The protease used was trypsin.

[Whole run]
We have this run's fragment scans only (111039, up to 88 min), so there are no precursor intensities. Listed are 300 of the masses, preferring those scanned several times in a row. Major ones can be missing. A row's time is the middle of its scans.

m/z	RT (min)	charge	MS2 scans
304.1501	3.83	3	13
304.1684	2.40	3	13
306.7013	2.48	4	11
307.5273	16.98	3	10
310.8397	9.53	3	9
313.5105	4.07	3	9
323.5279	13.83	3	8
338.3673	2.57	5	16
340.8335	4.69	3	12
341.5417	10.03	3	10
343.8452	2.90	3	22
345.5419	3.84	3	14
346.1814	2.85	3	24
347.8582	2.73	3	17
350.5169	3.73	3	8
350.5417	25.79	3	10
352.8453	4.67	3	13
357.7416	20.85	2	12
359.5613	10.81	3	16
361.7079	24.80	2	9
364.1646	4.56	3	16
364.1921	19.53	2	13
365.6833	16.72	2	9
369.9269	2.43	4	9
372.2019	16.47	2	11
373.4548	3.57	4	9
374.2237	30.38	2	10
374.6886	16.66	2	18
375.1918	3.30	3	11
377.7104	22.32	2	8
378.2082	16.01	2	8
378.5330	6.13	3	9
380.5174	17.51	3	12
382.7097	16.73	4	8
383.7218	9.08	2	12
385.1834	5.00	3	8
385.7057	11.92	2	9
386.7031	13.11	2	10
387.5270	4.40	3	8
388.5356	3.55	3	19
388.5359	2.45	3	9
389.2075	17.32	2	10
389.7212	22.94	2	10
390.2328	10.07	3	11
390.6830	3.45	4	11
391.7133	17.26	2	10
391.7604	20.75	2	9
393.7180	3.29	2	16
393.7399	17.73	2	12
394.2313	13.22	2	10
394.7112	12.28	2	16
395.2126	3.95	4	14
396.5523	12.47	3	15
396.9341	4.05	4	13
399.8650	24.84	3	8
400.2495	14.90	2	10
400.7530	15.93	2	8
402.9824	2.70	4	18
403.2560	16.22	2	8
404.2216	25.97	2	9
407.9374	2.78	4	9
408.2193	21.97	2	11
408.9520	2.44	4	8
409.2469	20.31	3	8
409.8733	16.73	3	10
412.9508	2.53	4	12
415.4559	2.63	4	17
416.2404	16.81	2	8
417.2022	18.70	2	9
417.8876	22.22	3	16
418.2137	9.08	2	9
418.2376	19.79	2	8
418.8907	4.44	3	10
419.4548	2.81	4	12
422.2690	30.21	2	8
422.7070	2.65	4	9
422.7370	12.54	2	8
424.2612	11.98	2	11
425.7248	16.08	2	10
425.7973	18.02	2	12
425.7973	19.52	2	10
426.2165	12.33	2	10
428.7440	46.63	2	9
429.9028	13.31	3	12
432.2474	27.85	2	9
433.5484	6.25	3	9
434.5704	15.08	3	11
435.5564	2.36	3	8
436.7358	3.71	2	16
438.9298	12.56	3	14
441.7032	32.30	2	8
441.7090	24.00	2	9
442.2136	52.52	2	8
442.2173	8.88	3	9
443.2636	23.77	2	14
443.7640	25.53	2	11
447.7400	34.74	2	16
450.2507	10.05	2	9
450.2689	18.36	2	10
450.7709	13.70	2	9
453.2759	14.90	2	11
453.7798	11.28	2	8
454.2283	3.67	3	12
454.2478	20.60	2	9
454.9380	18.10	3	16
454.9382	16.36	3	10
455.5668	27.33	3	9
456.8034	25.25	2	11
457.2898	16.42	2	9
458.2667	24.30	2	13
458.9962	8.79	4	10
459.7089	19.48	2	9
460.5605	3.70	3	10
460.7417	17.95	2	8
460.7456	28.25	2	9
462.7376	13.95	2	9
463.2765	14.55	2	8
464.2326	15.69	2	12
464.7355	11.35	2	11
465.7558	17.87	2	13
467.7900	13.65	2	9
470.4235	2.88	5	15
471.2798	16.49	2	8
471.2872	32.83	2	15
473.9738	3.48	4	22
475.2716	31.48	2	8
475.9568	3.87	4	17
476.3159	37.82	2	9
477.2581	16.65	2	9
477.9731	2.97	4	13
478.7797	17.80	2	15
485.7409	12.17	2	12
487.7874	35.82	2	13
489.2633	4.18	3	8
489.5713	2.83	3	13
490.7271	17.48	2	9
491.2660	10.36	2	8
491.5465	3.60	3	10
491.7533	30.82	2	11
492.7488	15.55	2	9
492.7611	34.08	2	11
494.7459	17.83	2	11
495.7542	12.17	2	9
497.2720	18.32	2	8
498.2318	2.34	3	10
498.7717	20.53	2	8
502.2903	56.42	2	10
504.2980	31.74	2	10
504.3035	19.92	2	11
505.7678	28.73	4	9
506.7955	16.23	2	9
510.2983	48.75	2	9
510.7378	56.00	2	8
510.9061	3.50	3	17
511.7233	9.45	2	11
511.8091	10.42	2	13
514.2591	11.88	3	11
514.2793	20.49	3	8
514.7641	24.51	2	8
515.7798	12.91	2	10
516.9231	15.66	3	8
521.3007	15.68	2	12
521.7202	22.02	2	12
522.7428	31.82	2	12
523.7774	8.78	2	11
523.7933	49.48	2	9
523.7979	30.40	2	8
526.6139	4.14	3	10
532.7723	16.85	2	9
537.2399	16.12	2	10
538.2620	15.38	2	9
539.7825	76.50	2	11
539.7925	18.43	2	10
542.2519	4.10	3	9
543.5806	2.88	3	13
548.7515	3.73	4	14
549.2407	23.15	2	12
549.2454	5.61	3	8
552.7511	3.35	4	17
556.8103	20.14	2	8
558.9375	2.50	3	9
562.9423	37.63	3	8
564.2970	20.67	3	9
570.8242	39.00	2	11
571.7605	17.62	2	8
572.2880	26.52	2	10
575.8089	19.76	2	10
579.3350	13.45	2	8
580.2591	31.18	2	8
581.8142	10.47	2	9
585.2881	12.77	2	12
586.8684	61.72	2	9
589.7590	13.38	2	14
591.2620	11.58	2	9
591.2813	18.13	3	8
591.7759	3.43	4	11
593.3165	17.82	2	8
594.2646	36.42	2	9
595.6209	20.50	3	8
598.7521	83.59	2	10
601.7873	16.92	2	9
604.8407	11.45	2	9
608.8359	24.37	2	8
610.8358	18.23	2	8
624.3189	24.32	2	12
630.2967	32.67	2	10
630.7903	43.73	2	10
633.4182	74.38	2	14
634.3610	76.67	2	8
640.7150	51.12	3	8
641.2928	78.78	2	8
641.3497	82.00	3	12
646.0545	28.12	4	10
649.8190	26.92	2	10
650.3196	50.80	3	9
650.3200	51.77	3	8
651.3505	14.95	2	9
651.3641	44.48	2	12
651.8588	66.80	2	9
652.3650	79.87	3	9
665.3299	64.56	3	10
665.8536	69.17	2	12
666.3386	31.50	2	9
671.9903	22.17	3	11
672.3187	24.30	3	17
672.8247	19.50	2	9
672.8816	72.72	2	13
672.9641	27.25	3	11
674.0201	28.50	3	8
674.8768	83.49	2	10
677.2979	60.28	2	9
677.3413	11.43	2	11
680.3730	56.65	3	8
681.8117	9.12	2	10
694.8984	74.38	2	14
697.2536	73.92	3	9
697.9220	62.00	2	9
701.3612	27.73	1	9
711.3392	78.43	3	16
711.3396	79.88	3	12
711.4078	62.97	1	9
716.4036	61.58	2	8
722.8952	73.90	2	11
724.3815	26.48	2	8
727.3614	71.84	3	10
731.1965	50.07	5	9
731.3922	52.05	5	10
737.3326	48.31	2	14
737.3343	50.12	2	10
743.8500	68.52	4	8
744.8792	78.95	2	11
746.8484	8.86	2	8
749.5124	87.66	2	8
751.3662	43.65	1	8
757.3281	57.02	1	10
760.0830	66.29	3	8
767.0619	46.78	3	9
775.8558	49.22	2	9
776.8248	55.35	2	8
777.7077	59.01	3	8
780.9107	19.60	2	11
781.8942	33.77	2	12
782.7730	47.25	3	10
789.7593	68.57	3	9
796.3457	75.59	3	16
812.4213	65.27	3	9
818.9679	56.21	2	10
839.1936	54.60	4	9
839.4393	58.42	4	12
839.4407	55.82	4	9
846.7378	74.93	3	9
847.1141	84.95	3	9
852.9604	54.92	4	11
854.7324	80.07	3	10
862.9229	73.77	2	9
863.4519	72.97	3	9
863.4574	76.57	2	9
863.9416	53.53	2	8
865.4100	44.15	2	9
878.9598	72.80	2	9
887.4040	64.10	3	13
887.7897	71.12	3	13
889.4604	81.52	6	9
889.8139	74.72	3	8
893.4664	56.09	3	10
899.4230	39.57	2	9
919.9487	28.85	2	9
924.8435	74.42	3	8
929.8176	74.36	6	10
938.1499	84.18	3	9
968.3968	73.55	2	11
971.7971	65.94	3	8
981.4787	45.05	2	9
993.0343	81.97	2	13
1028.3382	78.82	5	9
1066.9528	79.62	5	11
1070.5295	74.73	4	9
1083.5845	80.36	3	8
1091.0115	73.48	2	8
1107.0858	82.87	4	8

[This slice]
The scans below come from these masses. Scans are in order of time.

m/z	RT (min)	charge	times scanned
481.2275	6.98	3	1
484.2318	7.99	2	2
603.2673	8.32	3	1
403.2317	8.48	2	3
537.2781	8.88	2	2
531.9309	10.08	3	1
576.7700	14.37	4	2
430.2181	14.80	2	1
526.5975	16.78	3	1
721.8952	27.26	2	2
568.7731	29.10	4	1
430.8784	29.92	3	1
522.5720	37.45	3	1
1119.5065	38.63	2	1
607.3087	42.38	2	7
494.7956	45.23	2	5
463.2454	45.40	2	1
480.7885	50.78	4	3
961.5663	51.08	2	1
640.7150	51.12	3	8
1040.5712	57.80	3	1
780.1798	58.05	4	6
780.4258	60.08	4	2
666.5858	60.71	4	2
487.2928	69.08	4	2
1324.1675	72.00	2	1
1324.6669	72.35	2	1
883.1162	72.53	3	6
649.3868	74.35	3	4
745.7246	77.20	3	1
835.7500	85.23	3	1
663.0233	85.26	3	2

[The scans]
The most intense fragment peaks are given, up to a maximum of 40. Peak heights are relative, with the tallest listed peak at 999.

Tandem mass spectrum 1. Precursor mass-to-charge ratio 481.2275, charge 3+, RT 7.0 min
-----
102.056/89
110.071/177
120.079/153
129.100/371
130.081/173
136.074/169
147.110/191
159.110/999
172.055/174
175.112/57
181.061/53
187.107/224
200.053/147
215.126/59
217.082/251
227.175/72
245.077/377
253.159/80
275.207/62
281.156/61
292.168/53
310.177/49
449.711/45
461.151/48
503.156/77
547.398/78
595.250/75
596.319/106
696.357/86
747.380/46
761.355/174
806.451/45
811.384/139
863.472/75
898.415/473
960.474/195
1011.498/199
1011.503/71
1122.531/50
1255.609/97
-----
Marked peaks: 159.110 [a2] | 898.415 [y7] | 187.107 [b2] | 1011.498 [y8] | 136.074 [immonium Y] | 811.384 [y6] | 102.056 [immonium E] | 696.357 [y5] | 275.207 [y2] | 1122.531 [y9-H2O] | 461.151 [internal SDEE] | 449.711 [y7^2]
Match: SVDELSDEEYKK 0.99

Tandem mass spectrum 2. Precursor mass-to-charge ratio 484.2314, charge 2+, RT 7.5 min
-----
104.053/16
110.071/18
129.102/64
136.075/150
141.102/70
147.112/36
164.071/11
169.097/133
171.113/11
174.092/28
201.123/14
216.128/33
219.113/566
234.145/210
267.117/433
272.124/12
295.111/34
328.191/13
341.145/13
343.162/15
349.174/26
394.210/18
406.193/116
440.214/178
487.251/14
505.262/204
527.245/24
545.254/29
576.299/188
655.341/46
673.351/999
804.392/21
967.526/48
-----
Marked peaks: 673.351 [y7] | 267.117 [a2] | 234.145 [y2] | 505.262 [y5] | 576.299 [y6] | 440.214 [internal PAVGD] | 136.075 [immonium Y] | 169.097 [internal PA] | 406.193 [y4] | 141.102 [internal PA-CO] | 129.102 [y1-H2O] | 655.341 [y7-H2O] | 147.112 [y1] | 295.111 [b2] | 349.174 [y3] | 527.245 [internal PAVGDS] | 804.392 [y8] | 104.053 [immonium M] | 343.162 [internal AVGD] | 487.251 [y5-H2O] | 272.124 [internal VGD] | 171.113 [internal AV]
Match: YMPAVGDSK 0.99

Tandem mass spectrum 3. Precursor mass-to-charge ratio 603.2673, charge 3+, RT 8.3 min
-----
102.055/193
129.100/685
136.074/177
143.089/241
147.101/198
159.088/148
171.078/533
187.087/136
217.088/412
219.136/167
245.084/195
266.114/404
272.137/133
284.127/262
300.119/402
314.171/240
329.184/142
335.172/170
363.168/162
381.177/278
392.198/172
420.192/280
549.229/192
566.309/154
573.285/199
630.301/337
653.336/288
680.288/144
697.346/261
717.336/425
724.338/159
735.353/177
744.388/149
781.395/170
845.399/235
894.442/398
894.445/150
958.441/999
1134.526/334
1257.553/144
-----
Marked peaks: 717.336 [y7-H2O] | 1134.526 [y11] | 102.055 [immonium E] | 735.353 [y7]
Match: DEDWKPNTSGTSDVEK 0.60

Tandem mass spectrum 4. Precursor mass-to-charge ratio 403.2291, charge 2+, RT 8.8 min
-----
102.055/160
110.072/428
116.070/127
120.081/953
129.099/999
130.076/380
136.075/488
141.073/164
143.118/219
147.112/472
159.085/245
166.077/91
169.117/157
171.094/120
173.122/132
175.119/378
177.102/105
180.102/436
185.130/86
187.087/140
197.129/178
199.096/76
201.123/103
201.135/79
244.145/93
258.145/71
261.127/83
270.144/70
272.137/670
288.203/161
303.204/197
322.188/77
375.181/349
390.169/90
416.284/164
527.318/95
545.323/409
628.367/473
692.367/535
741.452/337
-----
Marked peaks: 692.367 [y6] | 628.367 [y6-CH4SO] | 147.112 [y1] | 545.323 [y5] | 303.204 [y3] | 197.129 [b2-CH4SO] | 416.284 [y4] | 102.055 [immonium E] | 527.318 [y5-H2O] | 390.169 [b3] | 261.127 [b2]
Match: LM[Oxidation]ELGVK 0.99

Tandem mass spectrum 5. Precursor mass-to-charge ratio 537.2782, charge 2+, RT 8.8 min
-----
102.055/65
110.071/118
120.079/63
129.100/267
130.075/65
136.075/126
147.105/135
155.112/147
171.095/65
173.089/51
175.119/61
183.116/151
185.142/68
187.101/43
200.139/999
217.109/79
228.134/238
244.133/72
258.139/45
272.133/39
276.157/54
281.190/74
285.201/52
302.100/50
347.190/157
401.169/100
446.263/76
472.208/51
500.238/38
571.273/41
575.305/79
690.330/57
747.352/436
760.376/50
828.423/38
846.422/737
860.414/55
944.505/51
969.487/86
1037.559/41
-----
Marked peaks: 200.139 [a2] | 846.422 [y8] | 747.352 [y7] | 228.134 [b2] | 347.190 [y3] | 401.169 [internal VGDE] | 575.305 [y5] | 446.263 [y4] | 102.055 [immonium E] | 690.330 [y6] | 276.157 [y2] | 302.100 [internal GDE]
Match: NIVGDEVAEK 0.99

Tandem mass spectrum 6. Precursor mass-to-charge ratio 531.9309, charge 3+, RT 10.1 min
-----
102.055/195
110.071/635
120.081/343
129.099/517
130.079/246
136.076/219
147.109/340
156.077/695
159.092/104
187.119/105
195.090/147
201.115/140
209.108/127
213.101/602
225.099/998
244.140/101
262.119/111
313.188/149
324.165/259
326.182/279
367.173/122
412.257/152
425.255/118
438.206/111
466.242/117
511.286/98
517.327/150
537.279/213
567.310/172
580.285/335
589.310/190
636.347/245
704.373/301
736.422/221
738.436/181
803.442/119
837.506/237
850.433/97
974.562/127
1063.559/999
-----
Marked peaks: 110.071 [immonium H] | 580.285 [b6] | 136.076 [immonium Y] | 102.055 [immonium E] | 367.173 [b4] | 466.242 [b5] | 850.433 [y7-CH4SO]
Match: HTGAVNVSQEYLM[Oxidation]K picked at isotope +1 0.40

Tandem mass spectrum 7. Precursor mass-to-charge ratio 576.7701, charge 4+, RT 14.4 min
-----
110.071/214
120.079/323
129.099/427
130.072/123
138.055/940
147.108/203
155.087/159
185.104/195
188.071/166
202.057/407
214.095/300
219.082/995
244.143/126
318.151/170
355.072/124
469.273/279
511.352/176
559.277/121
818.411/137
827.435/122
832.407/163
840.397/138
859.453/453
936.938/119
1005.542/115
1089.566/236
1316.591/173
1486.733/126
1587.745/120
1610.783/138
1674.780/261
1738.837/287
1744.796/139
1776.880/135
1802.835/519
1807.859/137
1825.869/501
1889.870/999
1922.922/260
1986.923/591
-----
Marked peaks: 1889.870 [y18] | 219.082 [b2] | 1986.923 [y19] | 1802.835 [y17] | 1825.869 [y18-CH4SO] | 1738.837 [y17-CH4SO] | 1674.780 [y15] | 1922.922 [y19-CH4SO] | 110.071 [immonium H] | 1316.591 [y11] | 318.151 [b3] | 1610.783 [y15-CH4SO] | 1587.745 [y14]
Match: AM[Oxidation]VPSGASTGIHEALEM[Oxidation]RDGDK 0.90

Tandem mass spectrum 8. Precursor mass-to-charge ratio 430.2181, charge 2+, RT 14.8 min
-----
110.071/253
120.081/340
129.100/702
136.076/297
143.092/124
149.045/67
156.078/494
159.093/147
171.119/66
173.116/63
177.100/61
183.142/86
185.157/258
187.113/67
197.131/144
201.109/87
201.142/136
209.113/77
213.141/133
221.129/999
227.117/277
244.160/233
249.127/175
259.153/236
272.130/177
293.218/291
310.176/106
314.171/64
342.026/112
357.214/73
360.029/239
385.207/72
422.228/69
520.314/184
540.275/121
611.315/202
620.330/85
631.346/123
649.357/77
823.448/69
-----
Marked peaks: 221.129 [a2] | 156.078 [y1] | 120.081 [immonium F] | 227.117 [y2] | 110.071 [immonium H] | 611.315 [y6] | 249.127 [b2] | 540.275 [y5] | 314.171 [internal AEI]
Match: TFAAEIAH 0.95

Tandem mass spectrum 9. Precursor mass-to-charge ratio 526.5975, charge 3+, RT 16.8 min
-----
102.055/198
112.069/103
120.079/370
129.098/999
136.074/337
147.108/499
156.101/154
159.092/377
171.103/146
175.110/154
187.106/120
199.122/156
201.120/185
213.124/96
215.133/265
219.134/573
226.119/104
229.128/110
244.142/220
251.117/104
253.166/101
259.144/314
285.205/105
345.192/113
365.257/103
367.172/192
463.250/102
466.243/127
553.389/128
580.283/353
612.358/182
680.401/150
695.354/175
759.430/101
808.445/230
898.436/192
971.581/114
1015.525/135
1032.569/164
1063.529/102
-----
Marked peaks: 580.283 [b6] | 136.074 [immonium Y] | 102.055 [immonium E] | 367.172 [b4] | 898.436 [y7] | 466.243 [b5]
Match: HTGAVNVSQEYLMK picked at isotope +1 0.70

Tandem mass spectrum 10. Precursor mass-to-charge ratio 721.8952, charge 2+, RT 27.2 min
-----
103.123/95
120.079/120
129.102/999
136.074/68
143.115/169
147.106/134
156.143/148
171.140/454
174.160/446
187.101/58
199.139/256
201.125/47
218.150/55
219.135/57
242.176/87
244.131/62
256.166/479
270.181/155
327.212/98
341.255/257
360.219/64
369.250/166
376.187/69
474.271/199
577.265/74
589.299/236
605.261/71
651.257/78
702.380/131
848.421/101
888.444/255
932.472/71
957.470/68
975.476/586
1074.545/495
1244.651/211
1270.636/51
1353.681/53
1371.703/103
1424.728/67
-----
Marked peaks: 129.102 [y1-H2O] | 975.476 [y10] | 1074.545 [y11] | 256.166 [b3] | 341.255 [a4] | 888.444 [y9] | 589.299 [y6] | 1244.651 [y13] | 474.271 [y5] | 369.250 [b4] | 270.181 [internal VGI] | 702.380 [y7] | 957.470 [y10-H2O] | 244.131 [internal VSG] | 218.150 [y2] | 201.125 [y2-NH3]
Match: VVGIVSGELN[Deamidated]NAAAK 0.90 / VVGIVSGELNN[Deamidated]AAAK 0.05
The peaks do not settle the modification site.

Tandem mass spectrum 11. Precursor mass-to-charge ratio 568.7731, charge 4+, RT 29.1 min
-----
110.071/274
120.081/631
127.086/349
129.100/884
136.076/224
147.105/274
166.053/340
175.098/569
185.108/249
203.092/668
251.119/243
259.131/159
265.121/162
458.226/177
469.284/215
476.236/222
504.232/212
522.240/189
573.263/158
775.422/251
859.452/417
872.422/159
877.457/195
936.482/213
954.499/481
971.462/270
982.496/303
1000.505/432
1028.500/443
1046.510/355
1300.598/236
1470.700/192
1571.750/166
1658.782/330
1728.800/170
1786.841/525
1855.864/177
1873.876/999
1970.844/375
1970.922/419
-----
Marked peaks: 1873.876 [y18] | 1786.841 [y17] | 1970.922 [y19] | 1658.782 [y15] | 110.071 [immonium H] | 1300.598 [y11] | 1470.700 [y13] | 1855.864 [y18-H2O] | 1571.750 [y14] | 573.263 [y5-NH3]
Match: AMVPSGASTGIHEALEMRDGDK 0.90

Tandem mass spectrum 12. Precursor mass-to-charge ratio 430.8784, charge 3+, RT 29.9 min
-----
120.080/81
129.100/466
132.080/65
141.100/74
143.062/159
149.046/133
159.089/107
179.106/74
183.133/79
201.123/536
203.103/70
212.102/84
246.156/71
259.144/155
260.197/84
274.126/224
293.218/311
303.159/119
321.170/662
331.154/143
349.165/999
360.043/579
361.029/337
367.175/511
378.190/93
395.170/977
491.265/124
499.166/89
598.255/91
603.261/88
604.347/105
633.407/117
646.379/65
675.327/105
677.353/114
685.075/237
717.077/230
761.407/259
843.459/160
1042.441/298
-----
Marked peaks: 201.123 [a2] | 761.407 [y6] | 646.379 [y5]
Match: DLDWDEELKK 0.60

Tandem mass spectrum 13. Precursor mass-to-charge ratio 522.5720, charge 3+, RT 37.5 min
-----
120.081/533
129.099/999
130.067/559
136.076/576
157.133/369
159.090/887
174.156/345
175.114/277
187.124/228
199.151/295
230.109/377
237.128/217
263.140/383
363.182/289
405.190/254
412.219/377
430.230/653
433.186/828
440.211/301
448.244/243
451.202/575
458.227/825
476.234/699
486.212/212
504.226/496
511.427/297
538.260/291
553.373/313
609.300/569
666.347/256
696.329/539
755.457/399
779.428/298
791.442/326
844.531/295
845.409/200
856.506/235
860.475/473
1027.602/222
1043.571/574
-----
Marked peaks: 159.090 [immonium W] | 136.076 [immonium Y] | 609.300 [y5] | 696.329 [y6] | 120.081 [immonium F] | 230.109 [b2] | 538.260 [y4]
Match: TQYYQWSAESFR 0.90

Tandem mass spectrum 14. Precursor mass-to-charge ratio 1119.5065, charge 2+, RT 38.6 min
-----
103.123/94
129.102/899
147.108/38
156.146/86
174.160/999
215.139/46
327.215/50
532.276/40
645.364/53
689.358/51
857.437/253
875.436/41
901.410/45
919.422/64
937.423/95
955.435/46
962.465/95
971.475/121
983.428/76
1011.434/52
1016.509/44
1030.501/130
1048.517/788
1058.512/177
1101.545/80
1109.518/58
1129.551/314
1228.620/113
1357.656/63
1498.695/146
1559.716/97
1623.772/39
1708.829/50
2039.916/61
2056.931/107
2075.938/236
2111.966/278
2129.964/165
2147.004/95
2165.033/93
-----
Marked peaks: 1129.551 [y10] | 857.437 [y7] | 1058.512 [y9] | 971.475 [y8] | 1228.620 [y11] | 1559.716 [y14] | 919.422 [y16^2] | 1357.656 [y12] | 645.364 [y5] | 215.139 [b2] | 532.276 [y4]
Match: LTADDYSDEVASNPDIDELR 0.99

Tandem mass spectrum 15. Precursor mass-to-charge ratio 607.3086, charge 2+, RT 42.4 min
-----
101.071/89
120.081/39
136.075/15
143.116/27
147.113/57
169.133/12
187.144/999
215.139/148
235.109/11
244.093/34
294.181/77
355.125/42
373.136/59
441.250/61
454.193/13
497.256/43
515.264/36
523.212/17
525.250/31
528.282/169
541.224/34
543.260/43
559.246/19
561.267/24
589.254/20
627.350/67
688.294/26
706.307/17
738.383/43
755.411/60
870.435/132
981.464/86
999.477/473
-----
Marked peaks: 187.144 [a2] | 999.477 [y8] | 528.282 [y4] | 215.139 [b2] | 870.435 [y7] | 101.071 [immonium Q] | 981.464 [y8-H2O] | 294.181 [y2] | 627.350 [y5] | 441.250 [y3] | 755.411 [y6] | 373.136 [internal EDQ] | 147.113 [y1] | 738.383 [y6-NH3] | 355.125 [internal EDQ-H2O] | 120.081 [immonium F] | 244.093 [internal DQ] | 235.109 [internal SF]
Match: TIEDQVSFFK 0.99

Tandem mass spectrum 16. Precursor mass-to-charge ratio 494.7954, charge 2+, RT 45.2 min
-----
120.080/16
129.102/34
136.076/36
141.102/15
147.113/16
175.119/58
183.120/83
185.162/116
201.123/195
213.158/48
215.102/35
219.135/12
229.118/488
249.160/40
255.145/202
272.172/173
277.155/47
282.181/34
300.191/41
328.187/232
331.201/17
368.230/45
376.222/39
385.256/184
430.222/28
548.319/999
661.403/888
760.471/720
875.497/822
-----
Marked peaks: 548.319 [y4] | 661.403 [y5] | 875.497 [y7] | 760.471 [y6] | 229.118 [b2] | 328.187 [b3] | 255.145 [y2-NH3] | 201.123 [a2] | 385.256 [y3] | 272.172 [y2] | 175.119 [y1] | 213.158 [internal VL] | 277.155 [internal LY] | 368.230 [y3-NH3] | 300.191 [a3] | 249.160 [internal LY-CO] | 376.222 [internal VLY] | 136.076 [immonium Y] | 215.102 [internal DV]
Match: IDVLYLPR 0.99

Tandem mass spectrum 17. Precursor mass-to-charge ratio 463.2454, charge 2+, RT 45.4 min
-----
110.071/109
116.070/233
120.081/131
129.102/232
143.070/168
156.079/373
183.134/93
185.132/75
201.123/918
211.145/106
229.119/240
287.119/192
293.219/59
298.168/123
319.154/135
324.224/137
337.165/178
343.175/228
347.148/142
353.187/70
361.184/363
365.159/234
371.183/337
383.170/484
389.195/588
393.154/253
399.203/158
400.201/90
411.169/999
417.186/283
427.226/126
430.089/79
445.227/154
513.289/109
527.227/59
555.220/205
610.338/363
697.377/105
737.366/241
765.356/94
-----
Marked peaks: 201.123 [a2] | 156.079 [y1] | 610.338 [y5] | 229.119 [b2] | 287.119 [y2] | 110.071 [immonium H] | 513.289 [y4] | 697.377 [y6] | 400.201 [y3]
Match: DLSPLLMH 0.99

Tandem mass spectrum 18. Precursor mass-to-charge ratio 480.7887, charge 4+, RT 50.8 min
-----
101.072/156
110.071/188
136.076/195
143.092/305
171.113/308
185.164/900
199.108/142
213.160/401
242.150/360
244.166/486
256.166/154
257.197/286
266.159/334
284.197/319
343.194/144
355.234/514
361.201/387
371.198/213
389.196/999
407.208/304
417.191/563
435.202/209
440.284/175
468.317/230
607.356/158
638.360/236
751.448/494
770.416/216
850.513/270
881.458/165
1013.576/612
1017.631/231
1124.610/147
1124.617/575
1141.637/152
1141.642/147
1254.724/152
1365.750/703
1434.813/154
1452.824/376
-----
Marked peaks: 185.164 [a2] | 1013.576 [y8] | 355.234 [b4] | 751.448 [y6] | 244.166 [y2] | 213.160 [b2] | 1452.824 [y12] | 242.150 [internal IQ] | 266.159 [internal HK] | 284.197 [b3] | 171.113 [internal VA] | 850.513 [y7] | 638.360 [y5] | 468.317 [b5] | 136.076 [immonium Y] | 110.071 [immonium H] | 101.072 [immonium Q] | 1434.813 [y12-H2O] | 256.166 [internal AAL] | 1254.724 [y10] | 1141.637 [y9] | 1124.610 [y9-NH3] | 199.108 [internal PT]
Match: IVAALPTIQYVLEHKPK 0.99

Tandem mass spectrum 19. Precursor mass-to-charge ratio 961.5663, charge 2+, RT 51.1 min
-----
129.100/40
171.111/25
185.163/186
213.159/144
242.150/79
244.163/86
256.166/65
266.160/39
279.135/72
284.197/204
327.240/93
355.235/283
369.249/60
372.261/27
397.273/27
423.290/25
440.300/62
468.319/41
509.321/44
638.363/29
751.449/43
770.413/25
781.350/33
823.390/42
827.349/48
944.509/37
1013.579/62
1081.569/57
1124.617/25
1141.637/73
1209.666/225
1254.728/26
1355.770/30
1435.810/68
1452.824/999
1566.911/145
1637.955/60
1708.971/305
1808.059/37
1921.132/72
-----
Marked peaks: 1452.824 [y12] | 355.235 [b4] | 284.197 [b3] | 185.163 [a2] | 213.159 [b2] | 327.240 [a4] | 244.163 [y2] | 242.150 [internal IQ] | 1141.637 [y9] | 256.166 [internal AAL] | 1013.579 [y8] | 509.321 [y4] | 751.449 [y6] | 468.319 [b5] | 266.160 [internal HK] | 1355.770 [y11] | 638.363 [y5] | 372.261 [y3] | 1254.728 [y10] | 1124.617 [y9-NH3]
Match: IVAALPTIQYVLEHKPK picked at isotope +2 0.90

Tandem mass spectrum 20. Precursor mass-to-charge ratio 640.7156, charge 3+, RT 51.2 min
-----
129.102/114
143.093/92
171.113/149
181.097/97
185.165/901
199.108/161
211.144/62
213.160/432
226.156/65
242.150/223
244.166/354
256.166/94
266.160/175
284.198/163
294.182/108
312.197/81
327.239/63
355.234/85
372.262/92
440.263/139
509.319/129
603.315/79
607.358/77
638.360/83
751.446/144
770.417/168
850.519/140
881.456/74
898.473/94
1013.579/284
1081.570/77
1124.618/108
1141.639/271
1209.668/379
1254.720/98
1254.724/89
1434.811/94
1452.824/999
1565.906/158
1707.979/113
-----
Same neutral mass as scan 18, at another charge and at about the same time. Shared peaks include that scan's y2, y5, y6, y7, y8, y9, y10 and y12.
Marked peaks: 1452.824 [y12] | 185.165 [a2] | 213.160 [b2] | 244.166 [y2] | 1013.579 [y8] | 1141.639 [y9] | 242.150 [internal IQ] | 266.160 [internal HK] | 284.198 [b3] | 199.108 [internal PT] | 1565.906 [y13] | 171.113 [internal VA] | 751.446 [y6] | 850.519 [y7] | 509.319 [y4] | 129.102 [y1-H2O] | 1707.979 [y15] | 1124.618 [y9-NH3] | 1254.720 [y10] | 181.097 [internal PT-H2O] | 256.166 [internal AAL] | 1434.811 [y12-H2O] | 372.262 [y3] | 355.234 [b4] | 638.360 [y5] | 603.315 [internal PTIQY] | 226.156 [y2-H2O] | 327.239 [a4] | 211.144 [internal LP]
Match: IVAALPTIQYVLEHKPK 0.99

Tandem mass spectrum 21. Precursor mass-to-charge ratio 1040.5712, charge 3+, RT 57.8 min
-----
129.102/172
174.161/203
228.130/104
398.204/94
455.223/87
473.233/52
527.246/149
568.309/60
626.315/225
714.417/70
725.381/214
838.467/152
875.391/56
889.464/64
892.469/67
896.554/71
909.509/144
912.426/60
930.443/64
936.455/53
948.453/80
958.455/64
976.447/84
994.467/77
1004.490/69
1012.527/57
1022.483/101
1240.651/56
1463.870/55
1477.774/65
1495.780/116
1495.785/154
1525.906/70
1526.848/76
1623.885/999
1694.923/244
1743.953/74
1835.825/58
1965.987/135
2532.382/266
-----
Marked peaks: 1623.885 [y15] | 2532.382 [y24] | 1694.923 [y16] | 626.315 [internal PSNVEV] | 129.102 [y1-H2O] | 527.246 [internal PSNVE] | 398.204 [internal PSNV] | 455.223 [b5-H2O] | 568.309 [b6-H2O] | 473.233 [b5]
Match: LNSASIPSNVEVVIAPPAAYLDHAVSLNKK picked at isotope +2 0.60

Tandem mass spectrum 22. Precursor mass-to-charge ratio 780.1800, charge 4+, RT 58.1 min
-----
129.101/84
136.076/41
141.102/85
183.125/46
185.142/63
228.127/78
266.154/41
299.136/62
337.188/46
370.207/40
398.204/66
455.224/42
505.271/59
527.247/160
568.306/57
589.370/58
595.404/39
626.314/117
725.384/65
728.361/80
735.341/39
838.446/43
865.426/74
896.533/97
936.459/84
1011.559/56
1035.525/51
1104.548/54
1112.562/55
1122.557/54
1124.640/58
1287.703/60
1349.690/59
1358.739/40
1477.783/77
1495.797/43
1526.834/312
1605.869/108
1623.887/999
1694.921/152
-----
Marked peaks: 1623.887 [y15] | 1526.834 [y14] | 527.247 [internal PSNVE] | 1694.921 [y16] | 626.314 [internal PSNVEV] | 1605.869 [y15-H2O] | 896.533 [y8] | 129.101 [y1-H2O] | 1477.783 [b15-NH3] | 398.204 [internal PSNV] | 299.136 [internal PSN] | 1287.703 [y11] | 1124.640 [y10] | 589.370 [y5] | 568.306 [b6-H2O] | 1011.559 [y9] | 1112.562 [b11] | 337.188 [internal APPA] | 455.224 [b5-H2O] | 136.076 [immonium Y] | 1358.739 [y12]
Match: LNSASIPSNVEVVIAPPAAYLDHAVSLNKK 0.90

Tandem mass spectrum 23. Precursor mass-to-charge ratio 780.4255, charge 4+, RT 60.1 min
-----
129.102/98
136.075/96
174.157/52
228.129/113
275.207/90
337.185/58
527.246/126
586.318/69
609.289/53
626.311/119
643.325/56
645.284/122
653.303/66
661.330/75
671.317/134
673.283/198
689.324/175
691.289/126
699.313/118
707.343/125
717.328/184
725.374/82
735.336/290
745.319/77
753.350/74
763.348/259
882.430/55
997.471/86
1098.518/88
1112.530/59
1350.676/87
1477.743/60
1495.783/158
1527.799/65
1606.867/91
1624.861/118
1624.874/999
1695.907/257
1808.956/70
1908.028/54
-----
Against scan 22, the neutral mass is about 0.98 Da heavier. Moved by the same mass: scan 22's y14 to 1527.799, y15 to 1624.874, y16 to 1695.907.
Marked peaks: 1624.874 [y15] | 1695.907 [y16] | 527.246 [internal PSNVE] | 626.311 [internal PSNVEV] | 129.102 [y1-H2O] | 136.075 [immonium Y] | 1606.867 [y15-H2O] | 275.207 [y2] | 1808.956 [y17] | 586.318 [b6] | 1527.799 [y14] | 337.185 [internal APPA] | 1908.028 [y18]
Match: LNSASIPSNVEVVIAPPAAYLDHAVSLN[Deamidated]KK 0.50

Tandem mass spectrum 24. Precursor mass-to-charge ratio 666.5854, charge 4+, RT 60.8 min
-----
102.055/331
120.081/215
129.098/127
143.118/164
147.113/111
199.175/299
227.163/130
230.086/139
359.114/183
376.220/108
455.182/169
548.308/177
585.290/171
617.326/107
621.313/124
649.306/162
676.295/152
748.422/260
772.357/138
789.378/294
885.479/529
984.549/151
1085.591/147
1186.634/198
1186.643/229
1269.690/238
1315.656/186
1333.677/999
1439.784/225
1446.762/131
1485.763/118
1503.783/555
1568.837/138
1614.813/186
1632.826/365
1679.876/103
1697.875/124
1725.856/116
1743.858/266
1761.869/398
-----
Marked peaks: 1333.677 [y12] | 1503.783 [y14] | 885.479 [y8] | 1761.869 [y16] | 1632.826 [y15] | 102.055 [immonium E] | 789.378 [b7] | 1743.858 [y16-H2O] | 748.422 [y7] | 1186.643 [y11] | 1439.784 [y14-CH4SO] | 120.081 [immonium F] | 1315.656 [y12-H2O] | 1614.813 [y15-H2O] | 548.308 [y5] | 585.290 [b5] | 984.549 [y9] | 1085.591 [y10] | 772.357 [b7-NH3] | 1568.837 [y15-CH4SO] | 1446.762 [y13] | 1697.875 [y16-CH4SO] | 1485.763 [y14-H2O] | 147.113 [y1] | 376.220 [y3]
Match: VIDEQFGIEEGLM[Oxidation]TTVHSLTATQK 0.45 / IINDEFGIDEALM[Oxidation]TTVHSITATQK 0.40 / IINDEFGIEEGLM[Oxidation]TTVHSITATQK 0.05
The evidence is split between these peptides.

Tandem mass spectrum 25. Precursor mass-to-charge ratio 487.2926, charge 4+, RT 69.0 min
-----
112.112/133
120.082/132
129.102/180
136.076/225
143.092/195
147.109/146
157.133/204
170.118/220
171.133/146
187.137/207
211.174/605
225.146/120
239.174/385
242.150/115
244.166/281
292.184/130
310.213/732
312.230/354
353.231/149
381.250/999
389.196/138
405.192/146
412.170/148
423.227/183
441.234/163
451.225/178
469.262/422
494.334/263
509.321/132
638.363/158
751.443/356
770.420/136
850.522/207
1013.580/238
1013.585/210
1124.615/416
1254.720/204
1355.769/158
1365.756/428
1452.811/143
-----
Compared with scan 18, the neutral mass is about 26.02 Da heavier. Shared peaks include scan 18's y2, y5, y6, y7, y8, y10 and y12. Shifted by that mass: that scan's b2 to 239.174, b3 to 310.213, b4 to 381.250, b5 to 494.334.
Marked peaks: 381.250 [b4] | 310.213 [b3] | 1124.615 [y9-NH3] | 239.174 [b2] | 751.443 [y6] | 244.166 [y2] | 494.334 [b5] | 1013.580 [y8] | 136.076 [immonium Y] | 850.522 [y7] | 1254.720 [y10] | 129.102 [y1-H2O] | 1355.769 [y11] | 638.363 [y5] | 1452.811 [y12] | 112.112 [a1] | 509.321 [y4] | 242.150 [internal IQ]
Match: [Delta:H(2)C(2)]-IVAALPTIQYVLEHKPK 0.90

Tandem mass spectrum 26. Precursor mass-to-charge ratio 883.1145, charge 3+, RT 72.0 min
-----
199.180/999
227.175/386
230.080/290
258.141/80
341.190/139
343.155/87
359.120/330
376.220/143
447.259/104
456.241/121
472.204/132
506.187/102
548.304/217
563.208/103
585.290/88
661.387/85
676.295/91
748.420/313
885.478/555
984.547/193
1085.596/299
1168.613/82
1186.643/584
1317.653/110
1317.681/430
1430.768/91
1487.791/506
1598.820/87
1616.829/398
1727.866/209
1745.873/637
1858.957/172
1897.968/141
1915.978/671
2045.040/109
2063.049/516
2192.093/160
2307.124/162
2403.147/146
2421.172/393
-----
Marked peaks: 199.180 [a2] | 1915.978 [y18] | 1745.873 [y16] | 1186.643 [y11] | 885.478 [y8] | 2063.049 [y19] | 1487.791 [y14] | 1317.681 [y12] | 1616.829 [y15] | 2421.172 [y22] | 227.175 [b2] | 359.120 [internal NDE] | 748.420 [y7] | 1085.596 [y10] | 548.304 [y5] | 1727.866 [y16-H2O] | 984.547 [y9] | 1858.957 [y17] | 2307.124 [y21] | 2192.093 [y20] | 2403.147 [y22-H2O] | 376.220 [y3] | 1897.968 [y18-H2O] | 472.204 [internal INDE] | 456.241 [b4] | 2045.040 [y19-H2O] | 447.259 [y4] | 506.187 [internal NDEF] | 1430.768 [y13] | 585.290 [b5] | 1598.820 [y15-H2O] | 661.387 [y6]
Match: IINDEFGIEEGLMTTVHSITATQK 0.99

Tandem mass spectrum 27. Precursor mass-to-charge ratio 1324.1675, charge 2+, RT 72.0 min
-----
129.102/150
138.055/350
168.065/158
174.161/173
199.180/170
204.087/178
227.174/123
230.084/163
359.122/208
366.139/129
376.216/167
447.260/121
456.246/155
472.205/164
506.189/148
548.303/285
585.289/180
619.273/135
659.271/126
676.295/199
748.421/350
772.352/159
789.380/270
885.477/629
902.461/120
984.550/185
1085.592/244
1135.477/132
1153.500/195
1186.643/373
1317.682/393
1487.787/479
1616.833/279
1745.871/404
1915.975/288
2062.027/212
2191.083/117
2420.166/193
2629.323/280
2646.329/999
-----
Same neutral mass as scan 26, in a different charge state and at about the same time. Recurring here: scan 26's y9, y10, y11, y12, y14, y15, y16 and y18.
Marked peaks: 885.477 [y8] | 1487.787 [y14] | 1745.871 [y16] | 1317.682 [y12] | 1186.643 [y11] | 748.421 [y7] | 1915.975 [y18] | 548.303 [y5] | 1616.833 [y15] | 789.380 [b7] | 1085.592 [y10] | 359.122 [internal NDE] | 984.550 [y9] | 585.289 [b5] | 199.180 [a2] | 376.216 [y3] | 472.205 [internal INDE] | 772.352 [b7-NH3] | 456.246 [b4] | 129.102 [y1-H2O] | 506.189 [internal NDEF] | 227.174 [b2] | 447.260 [y4] | 902.461 [b8]
Match: IINDEFGIEEGLMTTVHSITATQK 0.85 / VIDEQFGIEEGLMTTVHSLTATQK 0.10
The evidence is split between these peptides.

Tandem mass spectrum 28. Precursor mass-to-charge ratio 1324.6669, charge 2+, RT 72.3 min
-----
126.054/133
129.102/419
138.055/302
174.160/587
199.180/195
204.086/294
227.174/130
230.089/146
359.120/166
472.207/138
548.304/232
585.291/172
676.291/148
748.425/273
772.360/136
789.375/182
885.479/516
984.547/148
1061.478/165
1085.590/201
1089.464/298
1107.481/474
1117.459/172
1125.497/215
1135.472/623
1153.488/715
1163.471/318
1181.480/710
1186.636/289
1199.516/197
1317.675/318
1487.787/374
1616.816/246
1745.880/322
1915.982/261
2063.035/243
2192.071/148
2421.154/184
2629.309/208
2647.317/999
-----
Marked peaks: 2647.317 [p] | 885.479 [y8] | 129.102 [y1-H2O] | 1487.787 [y14] | 1745.880 [y16] | 1317.675 [y12] | 1186.636 [y11] | 748.425 [y7] | 1915.982 [y18] | 1616.816 [y15] | 2063.035 [y19] | 548.304 [y5] | 1085.590 [y10] | 199.180 [a2] | 2421.154 [y22] | 789.375 [b7] | 585.291 [b5] | 359.120 [internal NDE] | 2192.071 [y20] | 984.547 [y9] | 772.360 [b7-NH3] | 227.174 [b2]
Match: IINDEFGIEEGLMTTVHSITATQK picked at isotope +1 0.99

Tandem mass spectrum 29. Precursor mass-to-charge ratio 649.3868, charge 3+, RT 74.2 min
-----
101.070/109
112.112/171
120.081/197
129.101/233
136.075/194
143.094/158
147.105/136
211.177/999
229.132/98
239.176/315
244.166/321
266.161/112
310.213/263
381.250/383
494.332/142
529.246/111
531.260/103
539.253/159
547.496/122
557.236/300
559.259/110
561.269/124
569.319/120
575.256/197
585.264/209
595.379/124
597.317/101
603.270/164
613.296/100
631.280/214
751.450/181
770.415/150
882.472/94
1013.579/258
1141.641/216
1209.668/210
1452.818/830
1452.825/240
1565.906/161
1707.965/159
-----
Same neutral mass as scan 25, in a different charge state, but 5 min later. The peaks in common include scan 25's b2, b3, b4, b5, y2, y6, y8 and y12.
Marked peaks: 1452.818 [y12] | 381.250 [b4] | 244.166 [y2] | 239.176 [b2] | 310.213 [b3] | 1013.579 [y8] | 129.101 [y1-H2O] | 1141.641 [y9] | 136.075 [immonium Y] | 751.450 [y6] | 112.112 [a1] | 1565.906 [y13] | 494.332 [b5] | 266.161 [internal HK] | 101.070 [immonium Q]
Match: [Delta:H(2)C(2)]-IVAALPTIQYVLEHKPK 0.90

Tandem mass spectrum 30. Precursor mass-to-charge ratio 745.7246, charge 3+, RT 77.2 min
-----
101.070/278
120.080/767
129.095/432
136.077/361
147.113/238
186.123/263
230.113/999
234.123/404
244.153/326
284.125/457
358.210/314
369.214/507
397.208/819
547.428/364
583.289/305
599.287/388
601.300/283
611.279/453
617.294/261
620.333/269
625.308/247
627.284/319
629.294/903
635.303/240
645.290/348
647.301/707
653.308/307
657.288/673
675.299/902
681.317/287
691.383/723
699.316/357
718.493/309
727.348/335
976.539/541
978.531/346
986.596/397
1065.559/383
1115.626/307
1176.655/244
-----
Marked peaks: 397.208 [b4] | 120.080 [immonium F] | 691.383 [y6] | 976.539 [y19^2] | 369.214 [a4] | 284.125 [b3] | 1065.559 [y10] | 136.077 [immonium Y] | 978.531 [y9] | 358.210 [y3] | 620.333 [y5] | 147.113 [y1]
Match: [Acetyl]-SGPIIGIAFGNTSSSIAYVNPK 0.90

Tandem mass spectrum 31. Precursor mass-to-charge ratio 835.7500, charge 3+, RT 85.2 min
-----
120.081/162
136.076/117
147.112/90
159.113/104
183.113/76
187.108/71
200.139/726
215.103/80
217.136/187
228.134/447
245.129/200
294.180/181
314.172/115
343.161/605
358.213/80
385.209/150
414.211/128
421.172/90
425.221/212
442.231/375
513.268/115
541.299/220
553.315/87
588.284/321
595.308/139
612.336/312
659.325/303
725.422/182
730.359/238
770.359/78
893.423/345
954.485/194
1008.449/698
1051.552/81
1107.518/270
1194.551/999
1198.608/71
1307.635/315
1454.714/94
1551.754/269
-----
Marked peaks: 1194.551 [y10] | 200.139 [a2] | 1008.449 [y8] | 343.161 [b3] | 228.134 [b2] | 442.231 [b4] | 893.423 [y7] | 588.284 [y4] | 1307.635 [y11] | 612.336 [b6] | 659.325 [y5] | 1107.518 [y9] | 1551.754 [y13] | 730.359 [y6] | 541.299 [b5] | 425.221 [y3] | 245.129 [internal PF] | 954.485 [b9] | 217.136 [internal PF-CO] | 725.422 [b7] | 294.180 [y2] | 120.081 [immonium F] | 385.209 [internal DVVA] | 595.308 [b6-NH3] | 136.076 [immonium Y] | 314.172 [internal DVV] | 159.113 [internal SV-CO] | 1454.714 [y12] | 421.172 [internal DYAA] | 147.112 [y1] | 1051.552 [b10] | 358.213 [internal PFI] | 215.103 [internal DV] | 187.108 [internal SV] | 1198.608 [b11]
Match: NIDVVAINDPFISVDYAAYMFK 0.99

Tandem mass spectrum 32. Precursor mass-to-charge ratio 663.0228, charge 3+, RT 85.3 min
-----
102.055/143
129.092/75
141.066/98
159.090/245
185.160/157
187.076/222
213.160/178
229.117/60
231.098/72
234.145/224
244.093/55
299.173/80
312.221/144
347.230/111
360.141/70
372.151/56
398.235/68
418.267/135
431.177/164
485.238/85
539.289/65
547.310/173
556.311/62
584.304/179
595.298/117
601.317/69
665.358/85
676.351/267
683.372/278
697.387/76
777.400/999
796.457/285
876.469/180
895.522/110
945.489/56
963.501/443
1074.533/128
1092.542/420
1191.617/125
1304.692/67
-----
Marked peaks: 777.400 [y7] | 963.501 [y9] | 1092.542 [y10] | 796.457 [b8] | 683.372 [b7] | 676.351 [y6] | 234.145 [y2] | 876.469 [y8] | 584.304 [b6] | 213.160 [internal LV] | 547.310 [y5] | 431.177 [internal TEEA] | 102.055 [immonium E] | 418.267 [y4] | 1074.533 [y10-H2O] | 1191.617 [y11] | 347.230 [y3] | 895.522 [b9] | 485.238 [b5] | 665.358 [b7-H2O] | 299.173 [internal GQL] | 231.098 [internal TE] | 360.141 [internal TEE] | 1304.692 [y12] | 556.311 [a6] | 229.117 [internal VE] | 372.151 [b4] | 945.489 [y9-H2O] | 244.093 [b3]
Match: GEGQLVVLVESVTEEAISK 0.99

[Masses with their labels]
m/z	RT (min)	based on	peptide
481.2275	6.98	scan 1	SVDELSDEEYKK
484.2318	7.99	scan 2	YMPAVGDSK
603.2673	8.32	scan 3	DEDWKPNTSGTSDVEK (uncertain)
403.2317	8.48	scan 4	LM[Oxidation]ELGVK
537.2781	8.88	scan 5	NIVGDEVAEK
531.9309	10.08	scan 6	HTGAVNVSQEYLM[Oxidation]K picked at isotope +1 (only a guess)
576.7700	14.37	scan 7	AM[Oxidation]VPSGASTGIHEALEM[Oxidation]RDGDK
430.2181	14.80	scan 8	TFAAEIAH
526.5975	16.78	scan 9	HTGAVNVSQEYLMK picked at isotope +1 (uncertain)
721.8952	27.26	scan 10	VVGIVSGELN[Deamidated]NAAAK (site uncertain)
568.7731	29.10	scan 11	AMVPSGASTGIHEALEMRDGDK
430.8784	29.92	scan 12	DLDWDEELKK (uncertain)
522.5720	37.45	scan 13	TQYYQWSAESFR
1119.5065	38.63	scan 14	LTADDYSDEVASNPDIDELR
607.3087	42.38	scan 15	TIEDQVSFFK
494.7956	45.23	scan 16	IDVLYLPR
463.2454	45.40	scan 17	DLSPLLMH
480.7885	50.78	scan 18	IVAALPTIQYVLEHKPK
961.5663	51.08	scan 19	IVAALPTIQYVLEHKPK picked at isotope +2
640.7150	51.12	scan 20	IVAALPTIQYVLEHKPK
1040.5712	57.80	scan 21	LNSASIPSNVEVVIAPPAAYLDHAVSLNKK picked at isotope +2 (uncertain)
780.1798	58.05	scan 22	LNSASIPSNVEVVIAPPAAYLDHAVSLNKK
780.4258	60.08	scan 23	LNSASIPSNVEVVIAPPAAYLDHAVSLN[Deamidated]KK (uncertain)
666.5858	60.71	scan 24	VIDEQFGIEEGLM[Oxidation]TTVHSLTATQK (only a guess)
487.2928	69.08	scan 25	[Delta:H(2)C(2)]-IVAALPTIQYVLEHKPK
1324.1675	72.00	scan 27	IINDEFGIEEGLMTTVHSITATQK
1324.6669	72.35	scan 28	IINDEFGIEEGLMTTVHSITATQK picked at isotope +1
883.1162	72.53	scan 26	IINDEFGIEEGLMTTVHSITATQK
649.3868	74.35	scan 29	[Delta:H(2)C(2)]-IVAALPTIQYVLEHKPK
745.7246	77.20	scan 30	[Acetyl]-SGPIIGIAFGNTSSSIAYVNPK
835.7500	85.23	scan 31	NIDVVAINDPFISVDYAAYMFK
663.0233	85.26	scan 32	GEGQLVVLVESVTEEAISK